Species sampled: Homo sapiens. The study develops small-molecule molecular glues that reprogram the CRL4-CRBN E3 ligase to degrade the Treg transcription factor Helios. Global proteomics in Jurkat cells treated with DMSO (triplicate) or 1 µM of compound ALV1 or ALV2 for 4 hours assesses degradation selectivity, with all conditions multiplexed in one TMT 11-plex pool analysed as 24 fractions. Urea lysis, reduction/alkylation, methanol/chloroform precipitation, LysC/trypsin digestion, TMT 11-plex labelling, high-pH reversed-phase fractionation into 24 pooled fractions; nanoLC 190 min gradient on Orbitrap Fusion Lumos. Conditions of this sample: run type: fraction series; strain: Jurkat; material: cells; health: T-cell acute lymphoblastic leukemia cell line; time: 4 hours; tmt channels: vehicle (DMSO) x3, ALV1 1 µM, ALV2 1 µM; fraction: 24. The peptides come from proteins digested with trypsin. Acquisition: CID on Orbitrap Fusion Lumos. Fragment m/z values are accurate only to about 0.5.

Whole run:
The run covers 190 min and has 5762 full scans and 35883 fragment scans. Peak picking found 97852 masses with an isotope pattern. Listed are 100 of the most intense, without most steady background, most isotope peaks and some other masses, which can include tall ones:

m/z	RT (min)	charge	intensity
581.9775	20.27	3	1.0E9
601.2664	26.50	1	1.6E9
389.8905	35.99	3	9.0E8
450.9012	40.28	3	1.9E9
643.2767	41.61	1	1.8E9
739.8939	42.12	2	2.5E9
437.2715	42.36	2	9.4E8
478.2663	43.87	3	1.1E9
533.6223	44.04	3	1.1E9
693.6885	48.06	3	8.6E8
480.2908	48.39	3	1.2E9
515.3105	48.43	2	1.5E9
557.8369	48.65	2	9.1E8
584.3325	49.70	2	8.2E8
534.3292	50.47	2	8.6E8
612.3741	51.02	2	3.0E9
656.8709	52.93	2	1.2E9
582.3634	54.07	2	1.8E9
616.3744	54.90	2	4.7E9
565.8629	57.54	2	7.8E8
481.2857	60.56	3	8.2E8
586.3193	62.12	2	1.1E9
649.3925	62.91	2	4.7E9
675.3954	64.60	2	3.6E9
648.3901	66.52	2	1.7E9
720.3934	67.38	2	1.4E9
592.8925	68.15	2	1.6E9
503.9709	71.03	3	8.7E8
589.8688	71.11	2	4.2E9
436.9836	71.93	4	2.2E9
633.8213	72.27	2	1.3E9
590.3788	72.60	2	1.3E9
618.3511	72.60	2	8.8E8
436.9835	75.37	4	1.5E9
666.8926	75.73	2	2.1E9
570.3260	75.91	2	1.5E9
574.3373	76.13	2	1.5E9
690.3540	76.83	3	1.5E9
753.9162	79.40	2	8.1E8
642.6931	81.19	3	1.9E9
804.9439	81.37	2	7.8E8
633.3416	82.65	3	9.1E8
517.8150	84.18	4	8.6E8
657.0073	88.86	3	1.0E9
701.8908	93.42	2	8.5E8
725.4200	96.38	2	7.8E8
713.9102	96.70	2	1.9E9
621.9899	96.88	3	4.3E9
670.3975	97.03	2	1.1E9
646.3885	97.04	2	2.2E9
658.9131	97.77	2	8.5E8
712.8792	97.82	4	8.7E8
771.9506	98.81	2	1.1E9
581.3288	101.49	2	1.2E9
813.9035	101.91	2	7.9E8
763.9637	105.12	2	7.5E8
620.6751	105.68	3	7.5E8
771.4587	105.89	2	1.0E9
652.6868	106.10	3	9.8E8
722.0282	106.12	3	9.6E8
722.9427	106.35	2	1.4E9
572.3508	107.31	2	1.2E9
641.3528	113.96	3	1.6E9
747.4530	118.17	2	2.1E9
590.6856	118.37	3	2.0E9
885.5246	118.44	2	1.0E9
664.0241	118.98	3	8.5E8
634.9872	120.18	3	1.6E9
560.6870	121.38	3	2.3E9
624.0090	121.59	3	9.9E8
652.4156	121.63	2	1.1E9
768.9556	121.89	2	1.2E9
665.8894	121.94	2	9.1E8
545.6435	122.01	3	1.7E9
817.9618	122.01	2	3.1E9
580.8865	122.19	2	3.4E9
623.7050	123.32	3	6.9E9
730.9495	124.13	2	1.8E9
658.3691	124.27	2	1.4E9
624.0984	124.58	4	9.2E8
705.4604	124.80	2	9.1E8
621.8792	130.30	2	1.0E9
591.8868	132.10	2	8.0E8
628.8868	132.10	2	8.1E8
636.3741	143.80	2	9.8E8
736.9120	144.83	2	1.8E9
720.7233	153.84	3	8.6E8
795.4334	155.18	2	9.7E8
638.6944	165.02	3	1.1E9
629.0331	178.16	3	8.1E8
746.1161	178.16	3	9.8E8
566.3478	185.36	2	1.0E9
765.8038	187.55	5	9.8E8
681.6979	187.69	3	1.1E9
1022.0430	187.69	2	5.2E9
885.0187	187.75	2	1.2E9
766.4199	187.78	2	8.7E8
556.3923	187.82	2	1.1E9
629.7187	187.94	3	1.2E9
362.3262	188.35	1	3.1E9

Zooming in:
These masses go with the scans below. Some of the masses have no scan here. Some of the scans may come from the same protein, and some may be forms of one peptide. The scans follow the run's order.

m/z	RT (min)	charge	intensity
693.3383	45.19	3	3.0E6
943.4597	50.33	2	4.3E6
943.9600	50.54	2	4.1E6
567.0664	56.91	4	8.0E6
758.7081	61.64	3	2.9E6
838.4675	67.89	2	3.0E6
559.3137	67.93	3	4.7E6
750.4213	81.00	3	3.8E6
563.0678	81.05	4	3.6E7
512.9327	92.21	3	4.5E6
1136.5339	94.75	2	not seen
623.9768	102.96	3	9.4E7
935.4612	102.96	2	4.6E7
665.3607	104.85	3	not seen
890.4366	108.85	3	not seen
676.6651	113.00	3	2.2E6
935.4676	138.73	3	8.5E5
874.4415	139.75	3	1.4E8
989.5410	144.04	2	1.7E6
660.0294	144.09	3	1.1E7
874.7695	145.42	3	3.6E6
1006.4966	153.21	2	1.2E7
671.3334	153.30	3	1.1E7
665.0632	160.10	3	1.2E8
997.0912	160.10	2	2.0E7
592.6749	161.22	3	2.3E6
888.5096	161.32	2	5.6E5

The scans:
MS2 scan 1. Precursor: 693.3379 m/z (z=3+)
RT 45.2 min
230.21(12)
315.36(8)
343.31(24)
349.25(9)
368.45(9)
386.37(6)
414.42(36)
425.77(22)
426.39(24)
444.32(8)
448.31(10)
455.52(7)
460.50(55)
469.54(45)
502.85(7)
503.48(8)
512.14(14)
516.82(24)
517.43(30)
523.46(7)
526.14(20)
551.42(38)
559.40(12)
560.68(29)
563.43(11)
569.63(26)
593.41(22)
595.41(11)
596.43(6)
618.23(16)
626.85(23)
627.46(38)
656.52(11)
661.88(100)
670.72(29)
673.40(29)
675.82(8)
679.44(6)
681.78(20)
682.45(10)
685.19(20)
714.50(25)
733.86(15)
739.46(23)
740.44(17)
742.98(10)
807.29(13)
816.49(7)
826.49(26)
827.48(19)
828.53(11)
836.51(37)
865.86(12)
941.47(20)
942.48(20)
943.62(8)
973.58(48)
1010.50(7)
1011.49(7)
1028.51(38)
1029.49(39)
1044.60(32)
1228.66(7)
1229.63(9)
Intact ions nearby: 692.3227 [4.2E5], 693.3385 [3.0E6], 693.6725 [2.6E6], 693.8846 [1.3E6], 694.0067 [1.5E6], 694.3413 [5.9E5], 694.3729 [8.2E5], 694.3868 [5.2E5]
Identified fragments: 349.25: y3; 448.31: y4; 595.41: y5; 682.45: y6; 739.46: y7; 826.49: y8; 941.47: y9; 1028.51: y10; 1228.66: y12; 426.39: b2; 563.43: b3; 368.45: b5 2+; 425.77: b6 2+; 469.54: b7 2+; 526.14: b8 2+; 569.63: b9 2+; 626.85: b10 2+; 670.72: b11 2+; 865.86: b15 2+; 1010.50: y10-H2O; 1011.49: y10-NH3
Proposed peptide: (+229.16)-PVHGDDSLSDSGSFVSSR
How sure: 0.99
Close rivals: none
From: DNA polymerase alpha catalytic subunit (POLA1, P09884)

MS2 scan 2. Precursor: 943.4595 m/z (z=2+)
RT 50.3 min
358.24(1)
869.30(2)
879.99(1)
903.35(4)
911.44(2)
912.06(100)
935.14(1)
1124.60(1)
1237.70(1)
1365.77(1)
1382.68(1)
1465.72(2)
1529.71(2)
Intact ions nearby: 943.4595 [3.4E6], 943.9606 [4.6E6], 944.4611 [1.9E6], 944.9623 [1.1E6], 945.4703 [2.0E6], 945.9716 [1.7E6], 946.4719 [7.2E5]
Identified fragments: 358.24: b1
Proposed peptide: (+229.16)-QFC(+57.02)STQAALQAM(+15.99)ER
How sure: 0.60
Close rivals: none
From: Nuclear mitotic apparatus protein 1 (NUMA1, Q14980), if the peptide is right

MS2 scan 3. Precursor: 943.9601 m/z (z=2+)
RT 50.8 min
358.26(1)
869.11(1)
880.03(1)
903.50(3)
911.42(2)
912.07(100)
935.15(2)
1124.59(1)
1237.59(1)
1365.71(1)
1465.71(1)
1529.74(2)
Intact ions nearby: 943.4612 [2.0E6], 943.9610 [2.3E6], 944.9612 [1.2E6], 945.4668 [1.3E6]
Identified fragments: 358.26: b1
Proposed peptide: (+229.16)-QFC(+57.02)STQAALQAM(+15.99)ER selected as M+1
How sure: 0.35
Close rivals: (+229.16)-QFC(+57.02)STQ(+0.98)AALQAM(+15.99)ER (confidence 0.20)
From: Nuclear mitotic apparatus protein 1 (NUMA1, Q14980), if the peptide is right

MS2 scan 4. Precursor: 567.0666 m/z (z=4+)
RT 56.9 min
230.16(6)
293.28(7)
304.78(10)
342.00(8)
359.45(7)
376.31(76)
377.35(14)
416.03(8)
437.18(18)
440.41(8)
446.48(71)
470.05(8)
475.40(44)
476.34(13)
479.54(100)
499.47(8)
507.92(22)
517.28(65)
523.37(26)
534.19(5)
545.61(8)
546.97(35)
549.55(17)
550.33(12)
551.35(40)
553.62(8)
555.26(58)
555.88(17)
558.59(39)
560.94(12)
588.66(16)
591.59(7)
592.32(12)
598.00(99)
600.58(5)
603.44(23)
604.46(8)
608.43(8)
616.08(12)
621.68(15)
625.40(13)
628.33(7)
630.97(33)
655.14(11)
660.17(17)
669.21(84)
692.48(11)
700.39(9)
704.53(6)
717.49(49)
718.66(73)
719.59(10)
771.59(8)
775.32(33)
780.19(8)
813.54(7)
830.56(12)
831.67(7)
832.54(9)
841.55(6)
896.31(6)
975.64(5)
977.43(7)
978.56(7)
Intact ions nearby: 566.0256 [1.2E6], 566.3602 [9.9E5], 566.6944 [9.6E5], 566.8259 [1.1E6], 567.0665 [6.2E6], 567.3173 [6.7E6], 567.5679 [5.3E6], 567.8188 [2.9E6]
Identified fragments: 376.31: y1; 475.40: y2; 603.44: y3; 717.49: y4; 830.56: y5; 416.03: y5 2+; 534.19: y7 2+; 780.19: y11 2+; 553.62: y12 3+; 608.43: b3; 304.78: b3 2+; 600.58: b8 2+; 669.21: b9 2+; 446.48: b9 3+; 718.66: b10 2+; 479.54: b10 3+; 775.32: b11 2+; 517.28: b11 3+; 555.26: b12 3+; 896.31: b13 2+; 598.00: b13 3+; 700.39: y4-NH3; 813.54: y5-NH3; 377.35: y1 iso1; 476.34: y2 iso1; 604.46: y3 iso1; 831.67: y5 iso1
Proposed peptide: (+229.16)-QLHVM(+15.99)DETHVINQVK(+229.16)
How sure: 0.99
Close rivals: none
From: Actin-related protein 6 (ACTR6, Q9GZN1)

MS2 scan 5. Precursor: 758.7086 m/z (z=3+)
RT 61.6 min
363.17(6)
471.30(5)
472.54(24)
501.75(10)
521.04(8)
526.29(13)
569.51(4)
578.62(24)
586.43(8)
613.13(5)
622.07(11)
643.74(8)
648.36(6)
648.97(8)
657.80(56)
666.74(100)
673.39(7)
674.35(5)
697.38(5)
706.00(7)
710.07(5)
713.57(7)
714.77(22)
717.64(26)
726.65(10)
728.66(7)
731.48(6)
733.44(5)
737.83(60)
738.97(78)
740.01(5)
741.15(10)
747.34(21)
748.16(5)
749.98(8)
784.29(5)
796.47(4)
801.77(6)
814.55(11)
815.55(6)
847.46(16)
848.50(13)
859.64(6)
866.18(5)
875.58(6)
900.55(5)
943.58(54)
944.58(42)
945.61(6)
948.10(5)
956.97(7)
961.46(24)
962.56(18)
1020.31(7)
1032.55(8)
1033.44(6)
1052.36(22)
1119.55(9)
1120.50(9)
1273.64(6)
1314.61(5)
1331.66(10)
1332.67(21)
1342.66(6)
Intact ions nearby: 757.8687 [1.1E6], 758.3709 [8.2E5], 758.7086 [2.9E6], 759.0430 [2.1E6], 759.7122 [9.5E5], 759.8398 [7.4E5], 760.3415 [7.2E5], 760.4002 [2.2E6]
Identified fragments: 363.17: y3; 526.29: y4; 673.39: y5; 847.46: y7; 961.46: y8; 1032.55: y9; 1119.55: y10; 1331.66: y12; 666.74: y12 2+; 471.30: b2; 586.43: b3; 814.55: b5; 943.58: b6; 472.54: b6 2+; 521.04: b7 2+; 578.62: b8 2+; 622.07: b9 2+; 714.77: b11 2+; 1314.61: y12-NH3; 796.47: b5-H2O; 648.36: b10-H2O 2+; 815.55: b5 iso1; 944.58: b6 iso1; 962.56: y8 iso1; 1033.44: y9 iso1
Proposed peptide: K(+229.16)LDVEEPDSANSSFYSTR
How sure: 0.85
Close rivals: (+229.16)-KLDVEEPDSANSSFYSTR (confidence 0.15)
From: Nuclear mitotic apparatus protein 1 (NUMA1, Q14980)

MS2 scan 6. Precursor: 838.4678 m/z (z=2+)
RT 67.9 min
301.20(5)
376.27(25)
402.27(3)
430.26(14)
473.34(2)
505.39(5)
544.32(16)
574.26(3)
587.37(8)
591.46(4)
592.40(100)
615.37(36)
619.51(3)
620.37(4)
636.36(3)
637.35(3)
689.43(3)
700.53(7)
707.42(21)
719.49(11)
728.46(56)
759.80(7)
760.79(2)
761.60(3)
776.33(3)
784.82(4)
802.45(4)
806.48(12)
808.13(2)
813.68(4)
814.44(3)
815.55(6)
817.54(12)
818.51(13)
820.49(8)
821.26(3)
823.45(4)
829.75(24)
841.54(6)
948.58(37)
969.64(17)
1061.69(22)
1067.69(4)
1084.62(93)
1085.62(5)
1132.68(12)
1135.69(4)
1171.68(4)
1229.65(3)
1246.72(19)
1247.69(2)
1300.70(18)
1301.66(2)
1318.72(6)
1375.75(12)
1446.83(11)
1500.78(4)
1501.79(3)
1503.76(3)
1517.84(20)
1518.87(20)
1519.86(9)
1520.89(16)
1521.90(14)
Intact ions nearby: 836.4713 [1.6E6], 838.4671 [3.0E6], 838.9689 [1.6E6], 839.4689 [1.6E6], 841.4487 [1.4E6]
Identified fragments: 376.27: y1; 505.39: y2; 592.40: y3; 707.42: y4; 948.58: y6; 1061.69: y7; 1132.68: y8; 1246.72: y9; 1375.75: y10; 301.20: b1; 430.26: b2; 544.32: b3; 615.37: b4; 728.46: b5; 841.54: b6; 969.64: b7; 1084.62: b8; 1171.68: b9; 1300.70: b10; 689.43: y4-H2O; 817.54: y5-H2O; 818.51: y5-NH3; 1229.65: y9-NH3; 823.45: b6-H2O; 1067.69: b8-NH3; 402.27: a2; 587.37: a4; 700.53: a5; 829.75: precursor-H2O 2+; 1085.62: b8 iso1; 1247.69: y9 iso1; 1301.66: b10 iso1
Proposed peptide: (+229.16)-AENALLQDSEK(+229.16)
How sure: 0.99
Close rivals: none
From: Inactive tyrosine-protein kinase PEAK1 (PEAK1, Q9H792)

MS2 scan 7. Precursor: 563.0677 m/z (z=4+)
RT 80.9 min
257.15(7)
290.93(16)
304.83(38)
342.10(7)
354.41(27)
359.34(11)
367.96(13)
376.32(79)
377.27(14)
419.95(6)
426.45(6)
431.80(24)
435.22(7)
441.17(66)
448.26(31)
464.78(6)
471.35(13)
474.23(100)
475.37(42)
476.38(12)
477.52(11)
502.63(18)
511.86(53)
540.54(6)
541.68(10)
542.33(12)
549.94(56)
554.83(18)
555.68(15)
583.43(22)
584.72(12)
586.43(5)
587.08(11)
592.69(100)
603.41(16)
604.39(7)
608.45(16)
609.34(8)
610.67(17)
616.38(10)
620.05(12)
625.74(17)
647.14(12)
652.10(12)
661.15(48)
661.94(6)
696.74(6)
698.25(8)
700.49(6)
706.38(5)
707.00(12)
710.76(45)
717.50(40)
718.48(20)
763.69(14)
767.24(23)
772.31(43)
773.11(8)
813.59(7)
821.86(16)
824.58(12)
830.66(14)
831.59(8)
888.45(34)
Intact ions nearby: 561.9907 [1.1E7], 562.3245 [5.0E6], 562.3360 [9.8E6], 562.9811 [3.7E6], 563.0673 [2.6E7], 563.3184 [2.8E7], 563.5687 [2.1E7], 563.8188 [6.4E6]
Relative to scan 4, the neutral mass is about 16.00 Da lighter. Recurring here: that scan's b3, b3 2+, y1, y3, y4 and y5. Shifted by that mass, divided by the ion's charge: scan 4's b9 2+ to 661.15, b9 3+ to 441.17, b10 2+ to 710.76, b10 3+ to 474.23, b11 2+ to 767.24.
Identified fragments: 376.32: y1; 603.41: y3; 717.50: y4; 830.66: y5; 584.72: y8 2+; 706.38: y10 2+; 772.31: y11 2+; 821.86: y12 2+; 471.35: b2; 608.45: b3; 304.83: b3 2+; 354.41: b4 2+; 419.95: b5 2+; 541.68: b7 2+; 661.15: b9 2+; 441.17: b9 3+; 710.76: b10 2+; 474.23: b10 3+; 767.24: b11 2+; 511.86: b11 3+; 549.94: b12 3+; 888.45: b13 2+; 586.43: y3-NH3; 700.49: y4-NH3; 813.59: y5-NH3; 583.43: b8-H2O 2+; 652.10: b9-H2O 2+; 359.34: y1-NH3 or y4 2+; 592.69: b8 2+ or b13 3+; 377.27: y1 iso1; 604.39: y3 iso1; 609.34: b3 iso1; 718.48: y4 iso1; 831.59: y5 iso1
Proposed peptide: (+229.16)-QLHVMDETHVINQVK(+229.16)
How sure: 0.99
Close rivals: none
From: Actin-related protein 6 (ACTR6, Q9GZN1)

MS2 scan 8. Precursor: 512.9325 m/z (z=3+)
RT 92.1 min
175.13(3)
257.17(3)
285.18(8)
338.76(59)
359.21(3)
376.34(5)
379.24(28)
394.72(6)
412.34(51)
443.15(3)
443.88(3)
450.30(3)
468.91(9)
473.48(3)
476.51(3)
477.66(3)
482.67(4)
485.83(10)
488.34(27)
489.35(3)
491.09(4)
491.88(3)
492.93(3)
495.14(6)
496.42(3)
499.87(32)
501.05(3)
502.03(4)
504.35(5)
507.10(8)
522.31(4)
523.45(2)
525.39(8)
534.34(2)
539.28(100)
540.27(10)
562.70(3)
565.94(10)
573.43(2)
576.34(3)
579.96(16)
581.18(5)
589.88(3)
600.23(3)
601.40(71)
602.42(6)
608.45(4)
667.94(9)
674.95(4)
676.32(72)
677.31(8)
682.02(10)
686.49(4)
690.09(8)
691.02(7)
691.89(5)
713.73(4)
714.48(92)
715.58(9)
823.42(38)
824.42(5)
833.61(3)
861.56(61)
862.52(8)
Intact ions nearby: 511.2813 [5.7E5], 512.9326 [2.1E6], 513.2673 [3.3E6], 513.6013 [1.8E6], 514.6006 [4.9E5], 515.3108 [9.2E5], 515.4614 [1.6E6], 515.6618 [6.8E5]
Identified fragments: 175.13: y1; 379.24: y3; 539.28: y4; 676.32: y5; 338.76: y5 2+; 823.42: y6; 412.34: y6 2+; 468.91: y7 2+; 525.39: y8 2+; 589.88: y9 2+; 359.21: b1; 488.34: b2; 601.40: b3; 714.48: b4; 861.56: b5; 499.87: b6 2+; 579.96: b7 2+; 608.45: b8 2+; 682.02: b9 2+; 522.31: y4-NH3; 573.43: a3; 507.10: precursor-H2O 3+; 489.35: b2 iso1; 540.27: y4 iso1; 602.42: b3 iso1; 677.31: y5 iso1; 715.58: b4 iso1; 824.42: y6 iso1; 862.52: b5 iso1
Proposed peptide: (+229.16)-EELIFHC(+57.02)GFR
How sure: 0.99
Close rivals: none
From: Pre-rRNA-processing protein TSR1 homolog (TSR1, Q2NL82)

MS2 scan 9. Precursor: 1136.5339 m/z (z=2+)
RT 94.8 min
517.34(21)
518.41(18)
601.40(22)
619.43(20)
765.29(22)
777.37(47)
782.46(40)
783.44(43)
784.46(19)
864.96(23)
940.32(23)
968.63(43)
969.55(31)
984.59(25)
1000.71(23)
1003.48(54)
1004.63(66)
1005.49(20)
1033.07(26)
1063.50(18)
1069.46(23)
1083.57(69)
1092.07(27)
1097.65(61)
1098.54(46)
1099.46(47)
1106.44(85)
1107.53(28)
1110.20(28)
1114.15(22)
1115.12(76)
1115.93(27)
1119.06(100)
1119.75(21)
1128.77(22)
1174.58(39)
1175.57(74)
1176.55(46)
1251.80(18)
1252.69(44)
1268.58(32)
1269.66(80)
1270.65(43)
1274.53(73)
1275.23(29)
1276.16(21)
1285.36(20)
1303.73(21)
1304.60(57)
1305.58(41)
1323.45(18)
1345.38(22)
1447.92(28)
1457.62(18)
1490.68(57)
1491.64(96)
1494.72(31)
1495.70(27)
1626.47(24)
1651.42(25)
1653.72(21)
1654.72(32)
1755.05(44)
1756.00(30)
Identified fragments: 517.34: y4; 777.37: y6; 1003.48: y8; 1174.58: y10; 1303.73: y11; 619.43: b4; 782.46: b5; 968.63: b6; 1097.65: b7; 1268.58: b9; 1494.72: b11; 601.40: b4-H2O; 765.29: b5-NH3; 1069.46: a7; 969.55: b6 iso1; 1098.54: b7 iso1; 1495.70: b11 iso1
Proposed peptide: (+229.16)-NSSTYWEGNPEMETLQR selected as M+1
How sure: 0.65
Close rivals: (+229.16)-NSSTYWEGN(+0.98)PEMETLQR (confidence 0.35)
From: Threonine--tRNA ligase 2, cytoplasmic (TARS3, A2RTX5)

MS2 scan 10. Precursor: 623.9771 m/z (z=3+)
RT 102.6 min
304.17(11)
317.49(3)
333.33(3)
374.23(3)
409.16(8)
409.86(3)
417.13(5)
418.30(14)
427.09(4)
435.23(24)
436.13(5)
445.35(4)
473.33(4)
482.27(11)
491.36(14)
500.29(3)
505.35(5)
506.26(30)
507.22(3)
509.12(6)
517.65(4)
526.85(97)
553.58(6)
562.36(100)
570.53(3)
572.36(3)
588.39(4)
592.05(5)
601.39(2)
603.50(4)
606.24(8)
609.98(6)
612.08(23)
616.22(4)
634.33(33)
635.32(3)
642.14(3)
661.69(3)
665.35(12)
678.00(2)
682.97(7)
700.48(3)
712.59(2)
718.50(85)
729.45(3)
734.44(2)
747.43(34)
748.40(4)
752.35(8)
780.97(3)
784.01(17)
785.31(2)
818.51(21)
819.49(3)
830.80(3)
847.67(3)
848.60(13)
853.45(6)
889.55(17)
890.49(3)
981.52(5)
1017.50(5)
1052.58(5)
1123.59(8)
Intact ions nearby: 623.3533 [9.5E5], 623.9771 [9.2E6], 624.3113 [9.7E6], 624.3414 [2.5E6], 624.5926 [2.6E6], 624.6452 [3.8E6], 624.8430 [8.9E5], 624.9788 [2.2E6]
Identified fragments: 304.17: y2; 435.23: y3; 506.26: y4; 634.33: y5; 747.43: y6; 374.23: y6 2+; 818.51: y7; 409.86: y7 2+; 889.55: y8; 445.35: y8 2+; 1017.50: y9; 603.50: y11 2+; 505.35: b2; 665.35: b3; 752.35: b4; 853.45: b5; 981.52: b6; 491.36: b6 2+; 1052.58: b7; 526.85: b7 2+; 1123.59: b8; 562.36: b8 2+; 682.97: b10 2+; 718.50: b11 2+; 784.01: b12 2+; 848.60: b13 2+; 729.45: y6-H2O; 734.44: b4-H2O; 418.30: y3-NH3 or b5-H2O 2+; 436.13: y3 iso1; 507.22: y4 iso1; 635.32: y5 iso1; 748.40: y6 iso1; 819.49: y7 iso1; 890.49: y8 iso1
Proposed peptide: (+229.16)-QFC(+57.02)STQAALQAMER
How sure: 0.99
Close rivals: none
From: Nuclear mitotic apparatus protein 1 (NUMA1, Q14980)

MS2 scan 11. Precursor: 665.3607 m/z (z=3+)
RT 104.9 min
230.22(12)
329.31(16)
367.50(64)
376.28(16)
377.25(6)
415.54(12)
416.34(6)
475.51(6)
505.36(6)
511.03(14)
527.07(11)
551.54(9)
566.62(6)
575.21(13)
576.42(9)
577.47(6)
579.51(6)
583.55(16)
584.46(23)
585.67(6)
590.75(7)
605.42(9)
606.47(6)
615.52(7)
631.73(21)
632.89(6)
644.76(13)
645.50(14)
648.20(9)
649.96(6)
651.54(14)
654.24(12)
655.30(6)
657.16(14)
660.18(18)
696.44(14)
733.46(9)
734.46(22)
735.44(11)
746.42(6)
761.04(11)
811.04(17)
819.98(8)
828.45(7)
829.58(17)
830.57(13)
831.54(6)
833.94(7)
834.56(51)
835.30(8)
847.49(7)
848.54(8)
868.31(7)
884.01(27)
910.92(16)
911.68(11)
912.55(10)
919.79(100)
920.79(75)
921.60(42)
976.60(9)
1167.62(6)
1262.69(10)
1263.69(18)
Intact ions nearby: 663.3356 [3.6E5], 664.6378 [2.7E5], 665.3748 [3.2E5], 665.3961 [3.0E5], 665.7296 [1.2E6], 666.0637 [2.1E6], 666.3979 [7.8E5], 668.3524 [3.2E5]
Identified fragments: 376.28: y1; 829.58: y5; 415.54: y5 2+; 1167.62: y8; 584.46: y8 2+; 583.55: b8 2+; 1262.69: b9; 631.73: b9 2+; 527.07: b7 2+ or y7-H2O 2+
Proposed peptide: (+229.16)-YSAEM(+15.99)PQLPQDLK(+229.16)
How sure: 0.90
Close rivals: none
From: DNA polymerase alpha catalytic subunit (POLA1, P09884)

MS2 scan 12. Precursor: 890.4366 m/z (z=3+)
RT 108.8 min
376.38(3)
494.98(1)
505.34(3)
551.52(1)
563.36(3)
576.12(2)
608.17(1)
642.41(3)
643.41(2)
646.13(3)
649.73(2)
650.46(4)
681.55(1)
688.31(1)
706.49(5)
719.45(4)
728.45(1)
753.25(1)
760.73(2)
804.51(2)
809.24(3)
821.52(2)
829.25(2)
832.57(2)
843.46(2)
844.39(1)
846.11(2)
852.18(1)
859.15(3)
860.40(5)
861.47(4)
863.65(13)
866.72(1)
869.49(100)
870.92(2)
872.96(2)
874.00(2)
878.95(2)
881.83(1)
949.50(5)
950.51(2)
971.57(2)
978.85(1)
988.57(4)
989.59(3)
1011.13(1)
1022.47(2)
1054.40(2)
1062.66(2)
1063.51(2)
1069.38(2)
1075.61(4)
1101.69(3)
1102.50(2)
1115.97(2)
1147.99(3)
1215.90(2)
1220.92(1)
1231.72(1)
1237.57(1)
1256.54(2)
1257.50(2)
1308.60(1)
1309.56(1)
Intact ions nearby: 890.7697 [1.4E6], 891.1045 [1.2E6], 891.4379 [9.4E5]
Identified fragments: 376.38: y1; 505.34: y2; 642.41: y3; 988.57: y5; 1101.69: y6; 563.36: b3; 650.46: b4; 949.50: b7; 643.41: y3 iso1; 950.51: b7 iso1; 989.59: y5 iso1
Proposed peptide: (+229.16)-GFESPSDNSSAM(+15.99)LLQW(+31.99)HEK(+229.16)
How sure: 0.90
Close rivals: none
From: Actin-related protein 2/3 complex subunit 5 (ARPC5, O15511)

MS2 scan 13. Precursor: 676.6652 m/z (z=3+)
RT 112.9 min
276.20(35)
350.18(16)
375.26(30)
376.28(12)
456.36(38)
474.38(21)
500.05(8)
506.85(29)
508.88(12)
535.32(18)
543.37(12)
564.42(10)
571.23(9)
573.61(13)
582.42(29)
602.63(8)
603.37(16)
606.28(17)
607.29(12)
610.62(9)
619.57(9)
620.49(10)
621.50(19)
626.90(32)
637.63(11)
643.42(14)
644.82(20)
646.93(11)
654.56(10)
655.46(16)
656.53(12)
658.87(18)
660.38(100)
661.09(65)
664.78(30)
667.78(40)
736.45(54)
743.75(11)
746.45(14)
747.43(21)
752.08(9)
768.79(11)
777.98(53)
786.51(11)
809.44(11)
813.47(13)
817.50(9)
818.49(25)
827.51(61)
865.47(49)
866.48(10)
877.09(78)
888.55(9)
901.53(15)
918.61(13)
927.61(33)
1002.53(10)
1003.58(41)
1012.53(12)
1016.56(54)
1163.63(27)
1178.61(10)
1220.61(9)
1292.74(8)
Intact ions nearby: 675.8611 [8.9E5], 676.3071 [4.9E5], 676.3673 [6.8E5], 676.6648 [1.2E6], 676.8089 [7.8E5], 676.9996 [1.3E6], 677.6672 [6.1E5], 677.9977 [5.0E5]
Identified fragments: 276.20: y2; 375.26: y3; 474.38: y4; 621.50: y5; 736.45: y6; 865.47: y7; 1012.53: y8; 506.85: y8 2+; 564.42: y9 2+; 456.36: b2; 543.37: b3; 786.51: b5; 901.53: b6; 1016.56: b7; 508.88: b7 2+; 1163.63: b8; 582.42: b8 2+; 1292.74: b9; 646.93: b9 2+; 777.98: b11 2+; 827.51: b12 2+; 877.09: b13 2+; 927.61: b14 2+; 603.37: y5-H2O; 500.05: b7-H2O 2+; 818.49: b12-H2O 2+; 918.61: b14-H2O 2+; 866.48: y7 iso1
Proposed peptide: (+229.16)-LISENDDFEDM(+15.99)VVTR
How sure: 0.99
Close rivals: none
From: Actin-related protein 6 (ACTR6, Q9GZN1)

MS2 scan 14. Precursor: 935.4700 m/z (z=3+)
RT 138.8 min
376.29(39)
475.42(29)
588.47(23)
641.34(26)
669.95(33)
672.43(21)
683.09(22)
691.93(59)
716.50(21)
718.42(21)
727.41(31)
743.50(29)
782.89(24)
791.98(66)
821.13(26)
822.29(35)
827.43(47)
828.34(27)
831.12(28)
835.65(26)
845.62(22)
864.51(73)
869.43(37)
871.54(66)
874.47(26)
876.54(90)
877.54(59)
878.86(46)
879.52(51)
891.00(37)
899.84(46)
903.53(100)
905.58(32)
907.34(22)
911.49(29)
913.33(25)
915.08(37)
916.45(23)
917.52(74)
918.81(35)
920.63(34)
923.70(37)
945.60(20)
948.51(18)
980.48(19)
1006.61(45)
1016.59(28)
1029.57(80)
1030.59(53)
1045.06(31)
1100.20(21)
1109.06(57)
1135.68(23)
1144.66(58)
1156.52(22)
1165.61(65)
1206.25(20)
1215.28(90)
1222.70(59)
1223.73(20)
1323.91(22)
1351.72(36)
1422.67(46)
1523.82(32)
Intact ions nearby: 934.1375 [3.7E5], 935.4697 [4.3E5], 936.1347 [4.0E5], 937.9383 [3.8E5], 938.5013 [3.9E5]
Identified fragments: 376.29: y1; 475.42: y2; 588.47: y3; 1006.61: y6; 1135.68: y7; 1222.70: y8; 1351.72: y9; 1422.67: y10; 1523.82: y11; 831.12: y12 2+; 672.43: b4; 743.50: b5; 874.47: b6; 945.60: b7; 1016.59: b8; 1144.66: b9; 641.34: b10 2+; 691.93: b11 2+; 727.41: b12 2+; 791.98: b13 2+; 835.65: b14 2+; 899.84: b15 2+; 1109.06: b18 2+; 1165.61: b19 2+; 1215.28: b20 2+; 683.09: b11-H2O 2+; 718.42: b12-H2O 2+; 782.89: b13-H2O 2+; 1100.20: b18-H2O 2+; 1156.52: b19-H2O 2+; 1206.25: b20-H2O 2+
Proposed peptide: (+229.16)-ELAEAMAAQHTAESEC(+57.02)EQ(+0.98)LVK(+229.16)
How sure: 0.45
Close rivals: none
From: Nuclear mitotic apparatus protein 1 (NUMA1, Q14980), if the peptide is right

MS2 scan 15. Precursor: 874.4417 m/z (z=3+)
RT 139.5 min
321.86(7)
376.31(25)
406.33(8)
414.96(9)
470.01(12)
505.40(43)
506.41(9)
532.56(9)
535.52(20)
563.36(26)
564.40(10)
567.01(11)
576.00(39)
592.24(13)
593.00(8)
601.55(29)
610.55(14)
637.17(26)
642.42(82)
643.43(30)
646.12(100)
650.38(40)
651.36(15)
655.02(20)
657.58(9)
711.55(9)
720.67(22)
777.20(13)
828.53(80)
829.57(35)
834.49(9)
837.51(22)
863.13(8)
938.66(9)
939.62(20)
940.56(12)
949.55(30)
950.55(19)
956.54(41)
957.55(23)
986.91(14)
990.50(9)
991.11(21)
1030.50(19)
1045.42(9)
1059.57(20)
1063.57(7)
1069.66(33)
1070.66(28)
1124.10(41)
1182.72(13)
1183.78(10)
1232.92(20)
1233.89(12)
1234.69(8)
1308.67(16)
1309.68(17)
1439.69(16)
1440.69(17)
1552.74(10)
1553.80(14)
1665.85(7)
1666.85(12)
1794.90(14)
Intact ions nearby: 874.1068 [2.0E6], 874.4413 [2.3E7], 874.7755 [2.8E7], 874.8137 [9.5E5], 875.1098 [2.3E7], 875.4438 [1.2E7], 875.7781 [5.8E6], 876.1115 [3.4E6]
Relative to scan 12, this peptide measures about 47.98 Da lighter. The peaks in common include scan 12's b3, b4, b7, y1, y2 and y3.
Identified fragments: 376.31: y1; 505.40: y2; 642.42: y3; 321.86: y3 2+; 828.53: y4; 414.96: y4 2+; 956.54: y5; 1069.66: y6; 535.52: y6 2+; 1182.72: y7; 657.58: y8 2+; 986.91: y15 2+; 1030.50: y16 2+; 563.36: b3; 650.38: b4; 834.49: b6; 949.55: b7; 1063.57: b8; 576.00: b9 2+; 1308.67: b11; 655.02: b11 2+; 1439.69: b12; 720.67: b12 2+; 1552.74: b13; 777.20: b13 2+; 1665.85: b14; 990.50: b16 2+; 939.62: y5-NH3; 567.01: b9-H2O 2+; 610.55: b10-H2O 2+; 646.12: b11-H2O 2+; 711.55: b12-H2O 2+; 406.33: a2; 506.41: y2 iso1; 564.40: b3 iso1; 643.43: y3 iso1; 651.36: b4 iso1; 829.57: y4 iso1; 940.56: y5-NH3 iso1; 950.55: b7 iso1; 957.55: y5 iso1; 1070.66: y6 iso1; 1183.78: y7 iso1; 1309.68: b11 iso1; 1440.69: b12 iso1
Proposed peptide: (+229.16)-GFESPSDNSSAMLLQWHEK(+229.16)
How sure: 0.99
Close rivals: none
From: Actin-related protein 2/3 complex subunit 5 (ARPC5, O15511)

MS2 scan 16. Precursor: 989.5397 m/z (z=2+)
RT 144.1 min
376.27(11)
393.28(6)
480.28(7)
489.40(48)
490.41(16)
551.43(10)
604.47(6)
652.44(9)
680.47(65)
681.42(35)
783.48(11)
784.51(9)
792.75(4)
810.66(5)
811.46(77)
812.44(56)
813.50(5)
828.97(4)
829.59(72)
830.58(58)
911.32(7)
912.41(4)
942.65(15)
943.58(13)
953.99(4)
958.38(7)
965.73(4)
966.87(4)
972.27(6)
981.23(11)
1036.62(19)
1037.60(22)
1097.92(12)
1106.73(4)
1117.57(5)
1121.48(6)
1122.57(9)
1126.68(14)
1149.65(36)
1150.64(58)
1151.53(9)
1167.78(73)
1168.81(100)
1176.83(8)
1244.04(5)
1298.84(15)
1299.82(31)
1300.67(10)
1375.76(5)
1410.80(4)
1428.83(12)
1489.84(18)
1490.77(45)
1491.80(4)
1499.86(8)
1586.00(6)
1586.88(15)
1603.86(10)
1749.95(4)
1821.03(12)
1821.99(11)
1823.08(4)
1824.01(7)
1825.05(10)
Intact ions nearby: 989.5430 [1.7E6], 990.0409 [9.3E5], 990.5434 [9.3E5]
Compared with scan 11, the neutral mass is about 16.00 Da lighter. Recurring here: scan 11's y1, y5 and y8.
Identified fragments: 376.27: y1; 489.40: y2; 604.47: y3; 829.59: y5; 942.65: y6; 1167.78: y8; 1298.84: y9; 393.28: b1; 480.28: b2; 551.43: b3; 680.47: b4; 811.46: b5; 1036.62: b7; 1149.65: b8; 1489.84: b11; 1410.80: y10-NH3; 652.44: a4; 783.48: a5; 490.41: y2 iso1; 681.42: b4 iso1
Proposed peptide: (+229.16)-YSAEMPQLPQDLK(+229.16)
How sure: 0.99
Close rivals: none
From: DNA polymerase alpha catalytic subunit (POLA1, P09884)

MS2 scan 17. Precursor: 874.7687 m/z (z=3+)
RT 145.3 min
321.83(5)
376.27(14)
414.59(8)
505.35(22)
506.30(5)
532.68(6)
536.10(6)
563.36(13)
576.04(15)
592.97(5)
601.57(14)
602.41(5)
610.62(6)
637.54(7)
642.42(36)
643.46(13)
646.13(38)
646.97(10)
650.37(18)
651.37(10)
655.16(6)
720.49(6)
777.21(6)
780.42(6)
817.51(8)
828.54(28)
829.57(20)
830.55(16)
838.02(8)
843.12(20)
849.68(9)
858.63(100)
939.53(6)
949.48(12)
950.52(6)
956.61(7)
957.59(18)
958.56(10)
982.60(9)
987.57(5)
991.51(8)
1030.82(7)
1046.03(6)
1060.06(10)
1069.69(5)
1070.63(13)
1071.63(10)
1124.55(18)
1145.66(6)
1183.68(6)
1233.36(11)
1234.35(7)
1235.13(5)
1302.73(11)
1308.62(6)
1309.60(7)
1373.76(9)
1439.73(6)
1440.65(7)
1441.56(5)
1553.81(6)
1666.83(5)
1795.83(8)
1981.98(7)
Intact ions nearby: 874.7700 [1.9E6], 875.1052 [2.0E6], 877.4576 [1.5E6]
Relative to scan 15, this peptide measures about 0.98 Da heavier. Shared peaks include that scan's b12, b12 2+, y1, y2, y3, y3 2+, y4 and y16 2+.
Identified fragments: 376.27: y1; 505.35: y2; 642.42: y3; 321.83: y3 2+; 828.54: y4; 957.59: y5; 1070.63: y6; 536.10: y6 2+; 1183.68: y7; 780.42: y11 2+; 1030.82: y16 2+; 563.36: b3; 650.37: b4; 949.48: b7; 576.04: b9 2+; 1308.62: b11; 1439.73: b12; 720.49: b12 2+; 939.53: y5-H2O; 646.13: b11-H2O 2+; 506.30: y2 iso1; 643.46: y3 iso1; 651.37: b4 iso1; 950.52: b7 iso1; 958.56: y5 iso1; 1071.63: y6 iso1
Proposed peptide: (+229.16)-GFESPSDNSSAMLLQ(+0.98)WHEK(+229.16)
How sure: 0.85
Close rivals: (+229.16)-GFESPSDN(+0.98)SSAMLLQWHEK(+229.16) (confidence 0.05)
From: Actin-related protein 2/3 complex subunit 5 (ARPC5, O15511)

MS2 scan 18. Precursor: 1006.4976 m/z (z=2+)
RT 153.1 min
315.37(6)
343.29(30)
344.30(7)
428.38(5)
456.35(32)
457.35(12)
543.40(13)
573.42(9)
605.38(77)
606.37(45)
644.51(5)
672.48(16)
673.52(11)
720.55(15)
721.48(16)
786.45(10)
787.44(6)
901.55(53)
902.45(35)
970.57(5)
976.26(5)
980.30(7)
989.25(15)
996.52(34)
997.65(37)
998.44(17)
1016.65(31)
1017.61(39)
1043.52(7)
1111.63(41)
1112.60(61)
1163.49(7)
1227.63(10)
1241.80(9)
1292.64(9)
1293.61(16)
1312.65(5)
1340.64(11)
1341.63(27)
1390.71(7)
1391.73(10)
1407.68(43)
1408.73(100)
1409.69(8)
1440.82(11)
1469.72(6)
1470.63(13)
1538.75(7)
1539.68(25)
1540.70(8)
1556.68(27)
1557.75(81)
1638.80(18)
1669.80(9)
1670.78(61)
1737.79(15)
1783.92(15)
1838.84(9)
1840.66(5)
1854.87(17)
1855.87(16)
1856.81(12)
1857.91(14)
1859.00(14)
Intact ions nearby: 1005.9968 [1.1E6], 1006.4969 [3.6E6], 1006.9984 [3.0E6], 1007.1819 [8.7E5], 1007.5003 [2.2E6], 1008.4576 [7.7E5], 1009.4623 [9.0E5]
Relative to scan 13, this peptide measures about 15.99 Da lighter. Shared peaks include that scan's b2, b3, b5, b6, b7, b8 and b9. Moved by the same mass: that scan's y5 to 605.38, y6 to 720.55, y8 to 996.52.
Identified fragments: 605.38: y5; 720.55: y6; 996.52: y8; 1111.63: y9; 1340.64: y11; 1469.72: y12; 1556.68: y13; 1669.80: y14; 343.29: b1; 456.35: b2; 543.40: b3; 672.48: b4; 786.45: b5; 901.55: b6; 1016.65: b7; 1163.49: b8; 1292.64: b9; 1407.68: b10; 1538.75: b11; 1539.68: y13-NH3; 1390.71: b10-NH3; 315.37: a1; 428.38: a2; 644.51: a4; 997.65: precursor-H2O 2+; 787.44: b5 iso1; 902.45: b6 iso1; 1540.70: y13-NH3 iso1
Proposed peptide: (+229.16)-LISENDDFEDMVVTR
How sure: 0.99
Close rivals: none
From: Actin-related protein 6 (ACTR6, Q9GZN1)

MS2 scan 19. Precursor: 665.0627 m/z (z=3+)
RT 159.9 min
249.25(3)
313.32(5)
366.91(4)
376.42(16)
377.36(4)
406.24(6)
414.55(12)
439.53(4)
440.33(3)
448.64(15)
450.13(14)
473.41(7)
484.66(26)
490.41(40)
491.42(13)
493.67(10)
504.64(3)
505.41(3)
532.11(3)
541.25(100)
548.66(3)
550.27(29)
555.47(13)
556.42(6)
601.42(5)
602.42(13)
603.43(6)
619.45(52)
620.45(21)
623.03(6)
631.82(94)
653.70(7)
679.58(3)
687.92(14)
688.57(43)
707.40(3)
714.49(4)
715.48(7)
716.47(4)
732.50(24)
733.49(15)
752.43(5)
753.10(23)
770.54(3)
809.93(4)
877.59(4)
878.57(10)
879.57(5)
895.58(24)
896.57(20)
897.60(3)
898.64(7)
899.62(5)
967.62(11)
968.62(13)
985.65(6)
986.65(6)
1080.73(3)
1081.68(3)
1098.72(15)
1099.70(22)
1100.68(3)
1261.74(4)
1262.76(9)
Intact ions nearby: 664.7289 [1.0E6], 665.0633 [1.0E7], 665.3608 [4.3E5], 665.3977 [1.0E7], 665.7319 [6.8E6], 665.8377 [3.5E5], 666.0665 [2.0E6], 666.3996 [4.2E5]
Identified fragments: 376.42: y1; 490.41: y2; 619.45: y3; 732.50: y4; 366.91: y4 2+; 895.58: y5; 448.64: y5 2+; 555.47: b3; 770.54: b5; 414.55: b6 2+; 898.64: b7; 450.13: b7 2+; 985.65: b8; 493.67: b8 2+; 1098.72: b9; 550.27: b9 2+; 1261.74: b10; 631.82: b10 2+; 687.92: b11 2+; 473.41: y2-NH3; 601.42: y3-H2O; 602.42: y3-NH3; 714.49: y4-H2O; 715.48: y4-NH3; 877.59: y5-H2O; 878.57: y5-NH3; 967.62: b8-H2O; 968.62: b8-NH3; 1080.73: b9-H2O; 1081.68: b9-NH3; 541.25: b9-H2O 2+; 377.36: y1 iso1; 491.42: y2 iso1; 556.42: b3 iso1; 620.45: y3 iso1; 716.47: y4-NH3 iso1; 733.49: y4 iso1; 879.57: y5-NH3 iso1
Proposed peptide: (+229.16)-LLVSQGASIYIENK(+229.16)
How sure: 0.99
Close rivals: none
From: 26S proteasome non-ATPase regulatory subunit 10 (PSMD10, O75832)

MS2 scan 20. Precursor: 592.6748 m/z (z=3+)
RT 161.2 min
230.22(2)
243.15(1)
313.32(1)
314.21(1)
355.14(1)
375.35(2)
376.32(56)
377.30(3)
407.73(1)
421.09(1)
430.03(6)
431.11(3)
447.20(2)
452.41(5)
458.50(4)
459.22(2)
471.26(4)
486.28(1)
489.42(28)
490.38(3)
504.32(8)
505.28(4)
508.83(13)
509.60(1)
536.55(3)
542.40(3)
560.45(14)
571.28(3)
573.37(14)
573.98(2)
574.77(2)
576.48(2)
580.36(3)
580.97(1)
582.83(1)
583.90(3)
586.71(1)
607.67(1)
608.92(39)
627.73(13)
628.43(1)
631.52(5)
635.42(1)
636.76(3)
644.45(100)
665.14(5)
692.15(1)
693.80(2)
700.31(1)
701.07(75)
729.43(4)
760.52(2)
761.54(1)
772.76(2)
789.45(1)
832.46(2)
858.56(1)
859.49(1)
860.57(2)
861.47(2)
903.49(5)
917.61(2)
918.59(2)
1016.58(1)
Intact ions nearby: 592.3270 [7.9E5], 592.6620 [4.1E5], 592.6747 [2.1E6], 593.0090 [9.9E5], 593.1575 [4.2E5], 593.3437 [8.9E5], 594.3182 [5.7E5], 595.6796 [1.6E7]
Identified fragments: 376.32: y1; 489.42: y2; 560.45: y3; 631.52: y4; 903.49: b7; 452.41: b7 2+; 573.37: b9 2+; 608.92: b10 2+; 644.45: b11 2+; 701.07: b12 2+; 542.40: y3-H2O; 377.30: y1 iso1; 490.38: y2 iso1
Proposed peptide: (+229.16)-QGNMTAALQ(+0.98)AALK(+229.16)
How sure: 0.99
Close rivals: none
From: Actin-related protein 2/3 complex subunit 5 (ARPC5, O15511)

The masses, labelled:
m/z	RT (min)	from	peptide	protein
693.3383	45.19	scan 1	(+229.16)-PVHGDDSLSDSGSFVSSR	POLA1
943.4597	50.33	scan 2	(+229.16)-QFC(+57.02)STQAALQAM(+15.99)ER (uncertain)	NUMA1, if the peptide is right
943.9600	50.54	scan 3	(+229.16)-QFC(+57.02)STQAALQAM(+15.99)ER selected as M+1 (only a guess)	NUMA1, if the peptide is right
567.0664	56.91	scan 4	(+229.16)-QLHVM(+15.99)DETHVINQVK(+229.16)	ACTR6
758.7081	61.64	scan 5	K(+229.16)LDVEEPDSANSSFYSTR (site uncertain)	NUMA1
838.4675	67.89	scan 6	(+229.16)-AENALLQDSEK(+229.16)	PEAK1
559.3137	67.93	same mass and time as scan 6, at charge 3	(+229.16)-AENALLQDSEK(+229.16)	PEAK1
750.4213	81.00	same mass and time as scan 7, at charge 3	(+229.16)-QLHVMDETHVINQVK(+229.16)	ACTR6
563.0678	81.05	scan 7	(+229.16)-QLHVMDETHVINQVK(+229.16)	ACTR6
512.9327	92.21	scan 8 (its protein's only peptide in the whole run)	(+229.16)-EELIFHC(+57.02)GFR	TSR1 (rests on one peptide)
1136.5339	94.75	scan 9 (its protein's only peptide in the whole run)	(+229.16)-NSSTYWEGNPEMETLQR selected as M+1 (uncertain)	TARS3 (rests on one peptide)
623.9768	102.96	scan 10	(+229.16)-QFC(+57.02)STQAALQAMER	NUMA1
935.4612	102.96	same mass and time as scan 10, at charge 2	(+229.16)-QFC(+57.02)STQAALQAMER	NUMA1
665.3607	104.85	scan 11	(+229.16)-YSAEM(+15.99)PQLPQDLK(+229.16)	POLA1
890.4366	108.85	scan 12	(+229.16)-GFESPSDNSSAM(+15.99)LLQW(+31.99)HEK(+229.16)	ARPC5
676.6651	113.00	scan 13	(+229.16)-LISENDDFEDM(+15.99)VVTR	ACTR6
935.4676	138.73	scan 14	(+229.16)-ELAEAMAAQHTAESEC(+57.02)EQ(+0.98)LVK(+229.16) (only a guess)	NUMA1, if the peptide is right
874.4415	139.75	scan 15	(+229.16)-GFESPSDNSSAMLLQWHEK(+229.16)	ARPC5
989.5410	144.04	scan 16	(+229.16)-YSAEMPQLPQDLK(+229.16)	POLA1
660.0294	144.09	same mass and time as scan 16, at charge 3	(+229.16)-YSAEMPQLPQDLK(+229.16)	POLA1
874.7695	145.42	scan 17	(+229.16)-GFESPSDNSSAMLLQ(+0.98)WHEK(+229.16) (site uncertain)	ARPC5
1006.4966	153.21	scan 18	(+229.16)-LISENDDFEDMVVTR	ACTR6
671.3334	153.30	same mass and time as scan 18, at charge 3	(+229.16)-LISENDDFEDMVVTR	ACTR6
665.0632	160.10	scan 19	(+229.16)-LLVSQGASIYIENK(+229.16)	PSMD10
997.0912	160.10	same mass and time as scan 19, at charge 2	(+229.16)-LLVSQGASIYIENK(+229.16)	PSMD10
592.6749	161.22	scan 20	(+229.16)-QGNMTAALQ(+0.98)AALK(+229.16)	ARPC5
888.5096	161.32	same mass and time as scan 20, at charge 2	(+229.16)-QGNMTAALQ(+0.98)AALK(+229.16)	ARPC5

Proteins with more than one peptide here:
- Scans 1, 11 and 16: 2 peptides of DNA polymerase alpha catalytic subunit (POLA1, P09884). These scans cover residues 3-20 and 457-469 of its 1462 residues.
- Scans 4, 7, 13 and 18: 2 peptides of Actin-related protein 6 (ACTR6, Q9GZN1). These scans cover residues 192-206 and 365-379 of its 396 residues.
- Scans 5 and 10: 2 peptides of Nuclear mitotic apparatus protein 1 (NUMA1, Q14980). These scans cover residues 959-972 and 1822-1839 of its 2115 residues. Scans 2, 3 and 14 may belong here too.
- Scans 12, 15, 17 and 20: 2 peptides of Actin-related protein 2/3 complex subunit 5 (ARPC5, O15511). These scans cover residues 48-60 and 113-131 of its 151 residues.